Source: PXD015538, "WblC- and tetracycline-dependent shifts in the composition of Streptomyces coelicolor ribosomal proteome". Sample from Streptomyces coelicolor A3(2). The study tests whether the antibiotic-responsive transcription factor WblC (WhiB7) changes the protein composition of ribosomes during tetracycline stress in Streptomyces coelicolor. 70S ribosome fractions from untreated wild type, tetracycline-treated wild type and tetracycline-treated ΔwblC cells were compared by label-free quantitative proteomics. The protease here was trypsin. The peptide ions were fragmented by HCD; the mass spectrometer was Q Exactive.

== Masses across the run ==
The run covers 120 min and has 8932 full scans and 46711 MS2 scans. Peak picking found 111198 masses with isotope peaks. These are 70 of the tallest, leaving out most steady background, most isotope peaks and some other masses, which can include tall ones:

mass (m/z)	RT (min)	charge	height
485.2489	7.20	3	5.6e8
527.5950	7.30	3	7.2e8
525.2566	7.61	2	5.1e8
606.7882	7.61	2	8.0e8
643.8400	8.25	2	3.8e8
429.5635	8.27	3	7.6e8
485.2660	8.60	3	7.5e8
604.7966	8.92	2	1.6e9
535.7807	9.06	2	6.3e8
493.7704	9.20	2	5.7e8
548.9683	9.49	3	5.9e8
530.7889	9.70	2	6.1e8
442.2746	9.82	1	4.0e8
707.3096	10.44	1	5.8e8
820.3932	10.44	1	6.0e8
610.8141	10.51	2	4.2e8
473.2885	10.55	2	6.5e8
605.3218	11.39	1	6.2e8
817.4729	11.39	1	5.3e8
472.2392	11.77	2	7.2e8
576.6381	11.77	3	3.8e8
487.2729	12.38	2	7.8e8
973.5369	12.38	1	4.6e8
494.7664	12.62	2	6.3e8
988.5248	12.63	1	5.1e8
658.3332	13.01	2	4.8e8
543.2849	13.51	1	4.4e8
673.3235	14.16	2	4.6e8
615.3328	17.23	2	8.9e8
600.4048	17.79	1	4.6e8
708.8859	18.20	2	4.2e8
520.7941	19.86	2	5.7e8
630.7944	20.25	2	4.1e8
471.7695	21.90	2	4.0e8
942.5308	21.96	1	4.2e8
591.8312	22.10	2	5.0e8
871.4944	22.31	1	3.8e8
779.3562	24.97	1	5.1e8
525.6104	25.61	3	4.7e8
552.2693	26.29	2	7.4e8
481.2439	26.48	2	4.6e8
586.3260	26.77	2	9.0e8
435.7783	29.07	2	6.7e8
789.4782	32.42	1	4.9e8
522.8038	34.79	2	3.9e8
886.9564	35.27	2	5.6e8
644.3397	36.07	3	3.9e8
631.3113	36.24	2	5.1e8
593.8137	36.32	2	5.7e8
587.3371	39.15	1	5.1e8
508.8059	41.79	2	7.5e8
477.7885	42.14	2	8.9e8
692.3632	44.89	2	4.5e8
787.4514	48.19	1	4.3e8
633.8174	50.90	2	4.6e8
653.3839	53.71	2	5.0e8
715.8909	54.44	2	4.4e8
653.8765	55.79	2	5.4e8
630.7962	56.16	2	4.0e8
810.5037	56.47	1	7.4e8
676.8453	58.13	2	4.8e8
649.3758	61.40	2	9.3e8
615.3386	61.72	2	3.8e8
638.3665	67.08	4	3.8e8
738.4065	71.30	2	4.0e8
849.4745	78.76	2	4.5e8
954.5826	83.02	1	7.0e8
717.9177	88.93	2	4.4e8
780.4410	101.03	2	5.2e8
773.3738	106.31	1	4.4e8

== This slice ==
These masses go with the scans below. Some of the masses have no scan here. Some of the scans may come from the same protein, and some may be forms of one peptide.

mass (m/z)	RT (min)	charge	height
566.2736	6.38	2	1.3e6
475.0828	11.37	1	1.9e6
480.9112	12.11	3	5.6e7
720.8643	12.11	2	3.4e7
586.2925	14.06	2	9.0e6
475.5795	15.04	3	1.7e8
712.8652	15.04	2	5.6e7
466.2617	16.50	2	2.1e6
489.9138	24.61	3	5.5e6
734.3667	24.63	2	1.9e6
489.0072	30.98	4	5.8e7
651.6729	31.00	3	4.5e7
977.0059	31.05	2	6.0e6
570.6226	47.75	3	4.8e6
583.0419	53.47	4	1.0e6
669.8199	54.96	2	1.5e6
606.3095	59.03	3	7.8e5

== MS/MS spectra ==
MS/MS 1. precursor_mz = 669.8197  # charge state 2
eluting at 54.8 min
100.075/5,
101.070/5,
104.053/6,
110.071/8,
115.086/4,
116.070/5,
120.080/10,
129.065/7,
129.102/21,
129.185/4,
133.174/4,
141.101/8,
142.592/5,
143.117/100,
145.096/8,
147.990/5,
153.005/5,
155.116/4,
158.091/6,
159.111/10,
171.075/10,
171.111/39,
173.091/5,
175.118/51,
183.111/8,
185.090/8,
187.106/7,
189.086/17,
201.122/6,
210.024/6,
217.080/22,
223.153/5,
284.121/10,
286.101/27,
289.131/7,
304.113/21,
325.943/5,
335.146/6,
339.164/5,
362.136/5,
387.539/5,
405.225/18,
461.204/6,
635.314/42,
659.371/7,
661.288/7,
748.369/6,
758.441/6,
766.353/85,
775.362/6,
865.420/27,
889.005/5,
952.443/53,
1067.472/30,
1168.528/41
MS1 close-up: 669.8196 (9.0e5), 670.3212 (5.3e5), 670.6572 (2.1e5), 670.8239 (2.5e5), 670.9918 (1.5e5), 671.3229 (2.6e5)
Peptide candidates:
  AVTDSVMTEVMR: 99%
Protein: Acyltransferase (SCO1566, Q9L1B5)
Assigned peaks:
104.053: imm. M
143.117: a2
158.091: y1-NH3
159.111: internal-SV-CO
171.111: b2
175.118: y1
183.111: internal-VT-H2O
187.106: internal-SV
189.086: internal-TD-CO
201.122: internal-VT
217.080: internal-TD
286.101: internal-TDS-H2O
289.131: y2-NH3
304.113: internal-TDS
362.136: internal-MTE
405.225: y3
461.204: internal-VMTE
635.314: y5
766.353: y6
865.420: y7
952.443: y8
1067.472: y9
1168.528: y10

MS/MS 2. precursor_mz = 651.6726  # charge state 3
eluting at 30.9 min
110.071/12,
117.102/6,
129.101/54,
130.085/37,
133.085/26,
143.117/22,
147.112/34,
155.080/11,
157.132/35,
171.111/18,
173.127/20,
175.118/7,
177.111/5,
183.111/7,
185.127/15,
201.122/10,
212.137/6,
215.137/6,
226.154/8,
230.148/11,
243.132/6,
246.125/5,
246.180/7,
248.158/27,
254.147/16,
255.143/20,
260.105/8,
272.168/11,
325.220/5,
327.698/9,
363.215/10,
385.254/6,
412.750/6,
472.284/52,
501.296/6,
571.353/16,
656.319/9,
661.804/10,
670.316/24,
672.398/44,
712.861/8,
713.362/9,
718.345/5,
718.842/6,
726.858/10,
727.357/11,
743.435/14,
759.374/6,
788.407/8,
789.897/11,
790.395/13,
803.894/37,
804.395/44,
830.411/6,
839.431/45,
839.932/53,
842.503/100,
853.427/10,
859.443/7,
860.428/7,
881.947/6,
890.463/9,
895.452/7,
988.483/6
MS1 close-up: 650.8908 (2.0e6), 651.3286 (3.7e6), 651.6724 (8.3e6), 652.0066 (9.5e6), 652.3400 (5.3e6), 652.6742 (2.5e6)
Peptide candidates:
  VC[Carbamidomethyl]LREMAHRGELPGVTK: 99%
Protein: Small ribosomal subunit protein uS14B (rpsZ, P66417)
Assigned peaks:
110.071: imm. H
129.101: y1-H2O
130.085: y1-NH3
147.112: y1
230.148: y2-H2O
248.158: y2
254.147: internal-PGV
260.105: b2
501.296: y5
661.804: b11-NH3++
670.316: b11++
712.861: y13++
713.362: y13++ isotope
718.345: b12-NH3++
718.842: b12-NH3++ isotope
726.858: b12++
727.357: b12++ isotope
803.894: b14++
804.395: b14++ isotope
853.427: b15++

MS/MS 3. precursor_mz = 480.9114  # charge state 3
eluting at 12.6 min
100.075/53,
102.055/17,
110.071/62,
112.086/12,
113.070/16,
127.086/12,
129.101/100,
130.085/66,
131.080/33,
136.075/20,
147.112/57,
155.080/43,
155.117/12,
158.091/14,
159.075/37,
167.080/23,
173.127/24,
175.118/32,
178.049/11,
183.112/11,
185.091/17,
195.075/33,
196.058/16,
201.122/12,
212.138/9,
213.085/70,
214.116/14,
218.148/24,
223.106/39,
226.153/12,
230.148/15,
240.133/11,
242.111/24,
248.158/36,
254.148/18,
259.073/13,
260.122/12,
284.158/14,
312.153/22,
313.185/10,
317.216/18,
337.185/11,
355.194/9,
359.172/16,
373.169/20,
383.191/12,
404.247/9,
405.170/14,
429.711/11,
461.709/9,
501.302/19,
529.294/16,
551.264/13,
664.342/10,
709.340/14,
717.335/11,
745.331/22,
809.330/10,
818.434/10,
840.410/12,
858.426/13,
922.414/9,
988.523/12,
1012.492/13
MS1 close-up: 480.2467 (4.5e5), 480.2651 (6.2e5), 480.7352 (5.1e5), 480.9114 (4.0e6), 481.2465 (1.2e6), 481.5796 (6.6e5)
Relative to scan 2, the neutral mass is about 512.28 Da lighter. The peaks in common include that scan's y1, y2 and y5.
Peptide candidates:
  EM[Oxidation]AHRGELPGVTK: 90%
Protein: Small ribosomal subunit protein uS14B (rpsZ, P66417)
Assigned peaks:
102.055: a1
110.071: imm. H
112.086: imm. R-NH3
129.101: y1-H2O
130.085: y1-NH3
147.112: y1
213.085: b2-CH4SO
230.148: y2-H2O
248.158: y2
254.148: internal-PGV
259.073: b2-H2O
404.247: y4
405.170: b7-H2O++
461.709: b8-H2O++
501.302: y5
809.330: b7-H2O
922.414: b8-H2O

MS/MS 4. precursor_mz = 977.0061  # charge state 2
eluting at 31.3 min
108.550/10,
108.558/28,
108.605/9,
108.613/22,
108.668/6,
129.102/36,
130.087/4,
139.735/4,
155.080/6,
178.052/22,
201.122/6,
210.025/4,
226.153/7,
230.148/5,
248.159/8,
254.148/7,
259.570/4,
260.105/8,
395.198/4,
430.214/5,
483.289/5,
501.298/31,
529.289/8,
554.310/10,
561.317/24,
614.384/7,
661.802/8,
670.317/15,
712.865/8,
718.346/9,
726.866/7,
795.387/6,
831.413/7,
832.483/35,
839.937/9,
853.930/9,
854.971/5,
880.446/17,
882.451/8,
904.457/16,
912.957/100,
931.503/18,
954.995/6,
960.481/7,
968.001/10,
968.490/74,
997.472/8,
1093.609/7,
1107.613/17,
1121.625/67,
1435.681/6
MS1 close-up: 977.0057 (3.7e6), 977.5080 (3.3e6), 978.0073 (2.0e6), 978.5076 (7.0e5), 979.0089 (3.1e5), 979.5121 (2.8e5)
Same neutral mass as scan 2, in a different charge state and at about the same time. The peaks in common include scan 2's b2, b11++, b12++, y2, y5 and y13++.
Peptide candidates:
  VC[Carbamidomethyl]LREMAHRGELPGVTK: 90%
Protein: Small ribosomal subunit protein uS14B (rpsZ, P66417)
Assigned peaks:
129.102: y1-H2O
130.087: y1-NH3
230.148: y2-H2O
248.159: y2
254.148: internal-PGV
260.105: b2
483.289: y5-H2O
501.298: y5
529.289: b4
614.384: y6
661.802: b11-NH3++
670.317: b11++
712.865: y13++
718.346: b12-NH3++
726.866: b12++
795.387: b14-NH3++
968.001: p-H2O++
968.490: p-NH3++
997.472: b8
1093.609: y10
1435.681: b12-NH3

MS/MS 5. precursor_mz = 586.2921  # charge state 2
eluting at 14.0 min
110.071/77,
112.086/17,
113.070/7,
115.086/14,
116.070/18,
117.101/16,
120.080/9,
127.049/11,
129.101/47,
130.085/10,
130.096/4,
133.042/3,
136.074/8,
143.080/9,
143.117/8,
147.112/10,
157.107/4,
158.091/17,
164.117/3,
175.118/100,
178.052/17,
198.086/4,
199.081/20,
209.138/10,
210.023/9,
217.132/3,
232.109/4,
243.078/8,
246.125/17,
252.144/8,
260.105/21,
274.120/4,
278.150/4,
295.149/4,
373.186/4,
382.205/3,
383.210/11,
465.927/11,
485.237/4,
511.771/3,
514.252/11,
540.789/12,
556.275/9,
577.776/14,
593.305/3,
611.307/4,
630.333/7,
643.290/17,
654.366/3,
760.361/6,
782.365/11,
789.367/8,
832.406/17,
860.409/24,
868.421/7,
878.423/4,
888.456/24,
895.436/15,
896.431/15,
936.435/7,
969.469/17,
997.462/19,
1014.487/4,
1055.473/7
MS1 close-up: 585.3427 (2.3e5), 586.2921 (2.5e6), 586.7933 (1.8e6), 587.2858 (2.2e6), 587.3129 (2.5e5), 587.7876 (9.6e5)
Peptide candidates:
  VC[Carbamidomethyl]LREMAHR: 99%
Protein: Small ribosomal subunit protein uS14B (rpsZ, P66417)
Assigned peaks:
110.071: imm. H
112.086: imm. R-NH3
133.042: imm. C(cam)
157.107: y1-H2O
158.091: y1-NH3
175.118: y1
232.109: a2
246.125: internal-C[Carbamidomethyl]L-CO
260.105: b2
274.120: internal-C[Carbamidomethyl]L
295.149: y2-NH3
373.186: b3
383.210: y3
514.252: y4
577.776: p-NH3++
643.290: y5
782.365: y6-NH3
789.367: b6
832.406: a7
860.409: b7
969.469: a8
997.462: b8
1055.473: y8-NH3

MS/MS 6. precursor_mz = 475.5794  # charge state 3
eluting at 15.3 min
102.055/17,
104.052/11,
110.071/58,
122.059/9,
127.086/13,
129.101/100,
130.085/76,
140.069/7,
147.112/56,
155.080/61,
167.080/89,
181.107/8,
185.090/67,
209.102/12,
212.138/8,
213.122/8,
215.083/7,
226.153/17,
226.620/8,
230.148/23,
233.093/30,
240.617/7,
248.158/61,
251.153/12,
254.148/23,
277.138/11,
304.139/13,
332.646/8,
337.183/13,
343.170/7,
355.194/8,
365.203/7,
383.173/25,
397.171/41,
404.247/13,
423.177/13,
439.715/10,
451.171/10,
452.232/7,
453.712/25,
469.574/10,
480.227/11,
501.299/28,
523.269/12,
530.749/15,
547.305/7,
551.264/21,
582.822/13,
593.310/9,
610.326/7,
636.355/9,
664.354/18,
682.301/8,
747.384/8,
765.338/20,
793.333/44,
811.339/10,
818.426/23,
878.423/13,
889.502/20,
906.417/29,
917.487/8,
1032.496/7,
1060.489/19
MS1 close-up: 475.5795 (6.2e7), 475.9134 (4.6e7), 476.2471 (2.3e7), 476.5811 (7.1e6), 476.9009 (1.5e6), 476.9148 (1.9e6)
Relative to scan 3, the neutral mass is about 16.00 Da lighter. The peaks in common include that scan's y1, y2, y4 and y5.
Peptide candidates:
  EMAHRGELPGVTK: 99%
Protein: Small ribosomal subunit protein uS14B (rpsZ, P66417)
Assigned peaks:
102.055: a1
104.052: imm. M
110.071: imm. H
127.086: internal-PG-CO
129.101: y1-H2O
130.085: y1-NH3
147.112: y1
155.080: internal-PG
181.107: internal-AH-CO
209.102: internal-AH
230.148: y2-H2O
233.093: a2
248.158: y2
251.153: y5++
254.148: internal-PGV
304.139: b5-H2O++
343.170: internal-RGE
355.194: internal-PGVT
365.203: y10+++
397.171: b7-H2O++
404.247: y4
451.171: b4-H2O
453.712: b8-H2O++
469.574: p-H2O+++
480.227: internal-HRGE
501.299: y5
530.749: b10-H2O++
547.305: y10++
582.822: y11++
682.301: b6
793.333: b7-H2O
811.339: b7
906.417: b8-H2O
1060.489: b10-H2O

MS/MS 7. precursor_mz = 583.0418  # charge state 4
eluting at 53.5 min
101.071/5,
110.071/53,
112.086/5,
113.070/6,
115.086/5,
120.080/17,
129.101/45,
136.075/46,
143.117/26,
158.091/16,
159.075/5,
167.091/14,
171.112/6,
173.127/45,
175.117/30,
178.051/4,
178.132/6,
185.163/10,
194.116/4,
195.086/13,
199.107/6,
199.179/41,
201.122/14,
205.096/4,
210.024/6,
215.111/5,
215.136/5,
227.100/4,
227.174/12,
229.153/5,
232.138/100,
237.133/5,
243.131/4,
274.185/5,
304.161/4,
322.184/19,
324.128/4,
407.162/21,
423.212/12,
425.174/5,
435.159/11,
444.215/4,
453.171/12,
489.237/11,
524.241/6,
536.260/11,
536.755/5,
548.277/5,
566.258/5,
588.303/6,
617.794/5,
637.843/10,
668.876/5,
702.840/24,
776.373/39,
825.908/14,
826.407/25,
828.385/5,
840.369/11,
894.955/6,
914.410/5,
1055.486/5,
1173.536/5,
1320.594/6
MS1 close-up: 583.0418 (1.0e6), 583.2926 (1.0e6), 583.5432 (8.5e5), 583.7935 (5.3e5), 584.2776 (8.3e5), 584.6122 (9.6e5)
Peptide candidates:
  ILEEGHVFGIYPEGTRSPDGR: 99%
Protein: Acyltransferase (SCO1566, Q9L1B5)
Assigned peaks:
110.071: imm. H
112.086: imm. R-NH3
120.080: imm. F
136.075: imm. Y
143.117: internal-GI-CO
158.091: y1-NH3
159.075: internal-GT
167.091: internal-GH-CO
171.112: internal-GI
175.117: y1
195.086: internal-GH
199.107: internal-PE-CO
199.179: a2
205.096: internal-FG
215.111: y2-NH3
215.136: internal-LE-CO
227.100: internal-PE
227.174: b2
232.138: y2
237.133: internal-HV
243.131: internal-LE
304.161: internal-VFG
324.128: internal-EGH
423.212: y8++
444.215: y4
453.171: internal-EEGH
536.260: y10++
617.794: y11++
702.840: y13++
776.373: y14++
825.908: y15++
826.407: y15++ isotope
828.385: y8-NH3

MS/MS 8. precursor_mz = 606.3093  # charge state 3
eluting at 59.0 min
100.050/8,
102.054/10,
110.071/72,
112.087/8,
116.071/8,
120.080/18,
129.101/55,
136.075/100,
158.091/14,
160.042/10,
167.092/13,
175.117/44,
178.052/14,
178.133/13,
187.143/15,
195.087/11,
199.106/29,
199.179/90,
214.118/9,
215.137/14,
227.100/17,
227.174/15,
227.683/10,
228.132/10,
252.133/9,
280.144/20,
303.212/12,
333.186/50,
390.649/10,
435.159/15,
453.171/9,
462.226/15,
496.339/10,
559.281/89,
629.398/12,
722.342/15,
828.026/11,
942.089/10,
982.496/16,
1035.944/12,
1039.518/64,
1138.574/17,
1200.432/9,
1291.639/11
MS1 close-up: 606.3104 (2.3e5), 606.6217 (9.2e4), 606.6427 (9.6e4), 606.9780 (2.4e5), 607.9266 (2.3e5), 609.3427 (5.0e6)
Against scan 7, this peptide measures about 512.23 Da lighter. The peaks in common include that scan's b2 and y1. Shifted by that mass, divided by the ion's charge: that scan's y10++ to 280.144 (y5++ here).
Peptide candidates:
  ILEEGHVFGIYPEGTR: 99%
Protein: Acyltransferase (SCO1566, Q9L1B5)
Assigned peaks:
102.054: imm. E
110.071: imm. H
112.087: imm. R-NH3
120.080: imm. F
136.075: imm. Y
158.091: y1-NH3
167.092: internal-GH-CO
175.117: y1
195.087: internal-GH
199.106: internal-PE-CO
199.179: a2
227.100: internal-PE
227.174: b2
280.144: y5++
333.186: y3
453.171: internal-EEGH
462.226: y4
559.281: y5
722.342: y6
982.496: b9
1039.518: y9
1138.574: y10

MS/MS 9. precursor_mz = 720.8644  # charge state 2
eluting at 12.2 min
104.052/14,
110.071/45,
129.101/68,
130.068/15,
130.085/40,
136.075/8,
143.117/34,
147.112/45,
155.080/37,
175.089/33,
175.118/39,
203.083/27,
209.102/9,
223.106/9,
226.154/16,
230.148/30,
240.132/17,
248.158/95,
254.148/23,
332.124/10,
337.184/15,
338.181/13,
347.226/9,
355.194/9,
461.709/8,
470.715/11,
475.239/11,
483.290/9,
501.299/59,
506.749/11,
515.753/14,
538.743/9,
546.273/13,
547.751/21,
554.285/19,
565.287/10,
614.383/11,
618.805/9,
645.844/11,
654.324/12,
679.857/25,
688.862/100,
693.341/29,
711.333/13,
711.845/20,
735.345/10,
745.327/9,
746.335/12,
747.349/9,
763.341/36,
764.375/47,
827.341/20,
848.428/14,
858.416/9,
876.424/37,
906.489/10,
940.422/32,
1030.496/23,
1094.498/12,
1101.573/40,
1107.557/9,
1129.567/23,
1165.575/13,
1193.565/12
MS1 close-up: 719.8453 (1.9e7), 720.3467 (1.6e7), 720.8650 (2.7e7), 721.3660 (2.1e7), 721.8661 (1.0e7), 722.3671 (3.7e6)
The same neutral mass as scan 3, in a different charge state and at about the same time. Recurring here: that scan's y1, y2 and y5.
Peptide candidates:
  EM[Oxidation]AHRGELPGVTK: 85%
  another sequence or form: 15%
Protein: Small ribosomal subunit protein uS14B (rpsZ, P66417)
Assigned peaks:
104.052: imm. M
110.071: imm. H
129.101: y1-H2O
130.085: y1-NH3
147.112: y1
230.148: y2-H2O
248.158: y2
254.148: internal-PGV
347.226: y3
355.194: internal-PGVT
461.709: b8-H2O++
470.715: b8++
483.290: y5-H2O
501.299: y5
538.743: b10-H2O++
547.751: b10++
614.383: y6
688.862: p-CH4SO++
763.341: b7-CH4SO
827.341: b7
876.424: b8-CH4SO
940.422: b8
1030.496: b10-CH4SO
1094.498: b10
1129.567: b11-CH4SO
1165.575: a11
1193.565: b11

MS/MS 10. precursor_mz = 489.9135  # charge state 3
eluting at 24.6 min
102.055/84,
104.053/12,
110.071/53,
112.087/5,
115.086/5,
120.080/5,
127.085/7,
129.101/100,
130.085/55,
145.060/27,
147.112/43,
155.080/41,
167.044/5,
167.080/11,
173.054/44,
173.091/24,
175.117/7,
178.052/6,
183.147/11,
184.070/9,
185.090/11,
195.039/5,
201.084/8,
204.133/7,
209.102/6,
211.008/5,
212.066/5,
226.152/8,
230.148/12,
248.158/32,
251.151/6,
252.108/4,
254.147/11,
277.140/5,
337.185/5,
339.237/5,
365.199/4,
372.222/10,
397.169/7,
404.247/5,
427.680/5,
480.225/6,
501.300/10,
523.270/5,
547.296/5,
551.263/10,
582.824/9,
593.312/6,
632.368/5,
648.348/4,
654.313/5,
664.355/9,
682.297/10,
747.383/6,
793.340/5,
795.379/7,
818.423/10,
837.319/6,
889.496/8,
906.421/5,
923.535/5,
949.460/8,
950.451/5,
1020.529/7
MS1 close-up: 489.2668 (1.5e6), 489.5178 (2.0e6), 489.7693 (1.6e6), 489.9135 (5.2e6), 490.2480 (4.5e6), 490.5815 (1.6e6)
Against scan 6, this peptide measures about 43.00 Da heavier. Recurring here: that scan's y1, y2, y4, y5, y5++ and y11++.
Peptide candidates:
  [Carbamyl]-EMAHRGELPGVTK: 90%
Protein: Small ribosomal subunit protein uS14B (rpsZ, P66417)
Assigned peaks:
102.055: imm. E
104.053: imm. M
110.071: imm. H
112.087: imm. R-NH3
129.101: y1-H2O
130.085: y1-NH3
145.060: a1
147.112: y1
173.054: b1
230.148: y2-H2O
248.158: y2
251.151: y5++
254.147: internal-PGV
365.199: internal-AHR
404.247: y4
427.680: b7++
480.225: internal-HRGE
501.300: y5
582.824: y11++
648.348: y12++
837.319: b7-NH3

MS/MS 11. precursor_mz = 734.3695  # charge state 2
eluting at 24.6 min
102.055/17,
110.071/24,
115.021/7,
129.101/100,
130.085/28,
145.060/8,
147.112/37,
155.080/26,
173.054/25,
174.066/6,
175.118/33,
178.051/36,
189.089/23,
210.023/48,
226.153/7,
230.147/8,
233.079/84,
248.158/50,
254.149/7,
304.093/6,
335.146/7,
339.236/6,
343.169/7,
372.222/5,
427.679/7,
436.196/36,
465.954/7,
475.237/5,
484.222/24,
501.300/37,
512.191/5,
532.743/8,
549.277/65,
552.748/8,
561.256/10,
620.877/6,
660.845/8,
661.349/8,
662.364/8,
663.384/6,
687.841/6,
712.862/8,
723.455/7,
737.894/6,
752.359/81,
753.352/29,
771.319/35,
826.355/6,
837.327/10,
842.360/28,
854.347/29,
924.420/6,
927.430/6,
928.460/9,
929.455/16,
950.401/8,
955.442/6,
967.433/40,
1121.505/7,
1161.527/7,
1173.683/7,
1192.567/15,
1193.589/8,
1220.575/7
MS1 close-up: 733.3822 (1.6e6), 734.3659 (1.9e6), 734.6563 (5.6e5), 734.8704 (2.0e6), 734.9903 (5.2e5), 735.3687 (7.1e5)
Same neutral mass as scan 10, at another charge and at about the same time. Recurring here: scan 10's b1, b7++, y1, y2 and y5.
Peptide candidates:
  [Carbamyl]-EMAHRGELPGVTK: 85%
  another sequence or form: 15%
Protein: Small ribosomal subunit protein uS14B (rpsZ, P66417)
Assigned peaks:
102.055: imm. E
110.071: imm. H
129.101: y1-H2O
130.085: y1-NH3
145.060: a1
147.112: y1
173.054: b1
230.147: y2-H2O
248.158: y2
254.149: internal-PGV
304.093: b2
343.169: internal-RGE
372.222: y7++
427.679: b7++
484.222: b8++
501.300: y5
512.191: b4
532.743: b9++
552.748: b10-NH3++
561.256: b10++
826.355: a7
837.327: b7-NH3
854.347: b7
950.401: b8-NH3
967.433: b8
1121.505: b10
1220.575: b11

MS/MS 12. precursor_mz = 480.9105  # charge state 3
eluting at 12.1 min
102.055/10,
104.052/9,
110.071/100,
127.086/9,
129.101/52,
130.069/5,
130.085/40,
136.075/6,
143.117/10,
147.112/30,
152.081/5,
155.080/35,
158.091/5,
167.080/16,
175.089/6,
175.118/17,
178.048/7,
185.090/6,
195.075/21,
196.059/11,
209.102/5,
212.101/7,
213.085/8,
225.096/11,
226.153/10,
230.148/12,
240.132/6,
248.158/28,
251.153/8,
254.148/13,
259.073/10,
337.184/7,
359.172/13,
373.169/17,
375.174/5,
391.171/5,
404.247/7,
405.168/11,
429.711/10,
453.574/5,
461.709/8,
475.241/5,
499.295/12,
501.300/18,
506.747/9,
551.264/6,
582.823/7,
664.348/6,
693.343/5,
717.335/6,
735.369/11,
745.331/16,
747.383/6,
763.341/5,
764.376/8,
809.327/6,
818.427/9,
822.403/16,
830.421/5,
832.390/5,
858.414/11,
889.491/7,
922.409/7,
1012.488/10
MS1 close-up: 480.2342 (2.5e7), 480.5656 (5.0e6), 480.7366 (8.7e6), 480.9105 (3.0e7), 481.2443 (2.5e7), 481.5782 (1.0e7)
Same precursor as scan 3. Recurring here: scan 3's y1, y2, y4 and y5.
Peptide candidates:
  EM[Oxidation]AHRGELPGVTK: 90%
Protein: Small ribosomal subunit protein uS14B (rpsZ, P66417)
Assigned peaks:
102.055: a1
104.052: imm. M
110.071: imm. H
129.101: y1-H2O
130.085: y1-NH3
147.112: y1
213.085: b2-CH4SO
230.148: y2-H2O
248.158: y2
251.153: y5++
254.148: internal-PGV
259.073: b2-H2O
404.247: y4
405.168: b7-H2O++
461.709: b8-H2O++
501.300: y5
582.823: y11++
763.341: b7-CH4SO
809.327: b7-H2O
922.409: b8-H2O

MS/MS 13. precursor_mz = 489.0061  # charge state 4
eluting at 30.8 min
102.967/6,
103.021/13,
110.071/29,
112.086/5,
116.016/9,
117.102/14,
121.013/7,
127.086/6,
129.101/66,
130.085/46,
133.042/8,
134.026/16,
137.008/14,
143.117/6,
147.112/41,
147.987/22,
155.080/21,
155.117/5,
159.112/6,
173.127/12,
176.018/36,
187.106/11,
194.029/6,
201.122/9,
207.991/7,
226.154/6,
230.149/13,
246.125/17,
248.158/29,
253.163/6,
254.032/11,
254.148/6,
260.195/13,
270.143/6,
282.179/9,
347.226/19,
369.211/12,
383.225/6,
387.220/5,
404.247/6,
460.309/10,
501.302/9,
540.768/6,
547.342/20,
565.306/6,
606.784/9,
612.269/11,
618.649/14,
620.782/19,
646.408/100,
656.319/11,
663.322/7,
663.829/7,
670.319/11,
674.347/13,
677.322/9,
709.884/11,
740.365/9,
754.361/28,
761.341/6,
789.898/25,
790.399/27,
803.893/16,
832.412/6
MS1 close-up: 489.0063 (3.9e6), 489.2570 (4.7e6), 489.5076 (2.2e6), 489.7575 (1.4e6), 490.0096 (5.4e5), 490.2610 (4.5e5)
Same neutral mass as scan 2, at another charge and at about the same time. Shared peaks include that scan's b11++, b14++, y1, y2 and y5.
Peptide candidates:
  VC[Carbamidomethyl]LREMAHRGELPGVTK: 99%
Protein: Small ribosomal subunit protein uS14B (rpsZ, P66417)
Assigned peaks:
110.071: imm. H
112.086: imm. R-NH3
129.101: y1-H2O
130.085: y1-NH3
133.042: imm. C(cam)
147.112: y1
230.149: y2-H2O
248.158: y2
254.148: internal-PGV
347.226: y3
387.220: y4-NH3
404.247: y4
501.302: y5
565.306: y15+++
618.649: y16+++
670.319: b11++
803.893: b14++

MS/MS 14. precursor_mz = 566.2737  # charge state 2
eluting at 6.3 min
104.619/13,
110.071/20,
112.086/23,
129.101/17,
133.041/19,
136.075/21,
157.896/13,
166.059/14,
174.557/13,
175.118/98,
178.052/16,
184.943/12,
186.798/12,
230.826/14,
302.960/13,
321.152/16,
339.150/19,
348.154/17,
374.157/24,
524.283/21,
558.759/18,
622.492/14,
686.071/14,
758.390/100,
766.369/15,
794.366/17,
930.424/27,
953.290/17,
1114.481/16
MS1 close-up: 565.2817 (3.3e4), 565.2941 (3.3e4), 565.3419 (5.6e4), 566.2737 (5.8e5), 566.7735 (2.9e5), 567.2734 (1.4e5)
Peptide candidates:
  C[Carbamidomethyl]GRPHSVYR: 99%
Protein: Small ribosomal subunit protein uS14B (rpsZ, P66417)
Assigned peaks:
110.071: imm. H
112.086: imm. R-NH3
133.041: a1
136.075: imm. Y
175.118: y1
321.152: y2-NH3
339.150: b6-H2O++
348.154: b6++
374.157: b3
524.283: y4
758.390: y6
766.369: a7
794.366: b7

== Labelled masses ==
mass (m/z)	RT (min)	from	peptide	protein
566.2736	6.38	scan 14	C[Carbamidomethyl]GRPHSVYR	rpsZ
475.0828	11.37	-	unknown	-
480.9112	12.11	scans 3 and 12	EM[Oxidation]AHRGELPGVTK	rpsZ
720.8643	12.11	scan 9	EM[Oxidation]AHRGELPGVTK	rpsZ
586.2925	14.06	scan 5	VC[Carbamidomethyl]LREMAHR	rpsZ
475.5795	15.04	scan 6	EMAHRGELPGVTK	rpsZ
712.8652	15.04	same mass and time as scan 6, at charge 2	EMAHRGELPGVTK	rpsZ
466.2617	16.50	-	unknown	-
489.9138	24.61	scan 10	[Carbamyl]-EMAHRGELPGVTK	rpsZ
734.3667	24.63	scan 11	[Carbamyl]-EMAHRGELPGVTK	rpsZ
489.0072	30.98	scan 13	VC[Carbamidomethyl]LREMAHRGELPGVTK	rpsZ
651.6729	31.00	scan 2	VC[Carbamidomethyl]LREMAHRGELPGVTK	rpsZ
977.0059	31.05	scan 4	VC[Carbamidomethyl]LREMAHRGELPGVTK	rpsZ
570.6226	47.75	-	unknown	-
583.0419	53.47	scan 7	ILEEGHVFGIYPEGTRSPDGR	Acyltransferase (Q9L1B5)
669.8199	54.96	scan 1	AVTDSVMTEVMR	Acyltransferase (Q9L1B5)
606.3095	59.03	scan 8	ILEEGHVFGIYPEGTR	Acyltransferase (Q9L1B5)

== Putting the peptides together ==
- Scans 1, 7 and 8: 3 peptides of Acyltransferase (SCO1566, Q9L1B5). These scans cover residues 107-127 and 195-206 of its 223 residues.
- Scans 2, 3, 4, 5, 6, 9, 10, 11, 12, 13 and 14: 4 peptides of Small ribosomal subunit protein uS14B (rpsZ, P66417). These scans cover residues 27-35 and 42-58 of its 61 residues.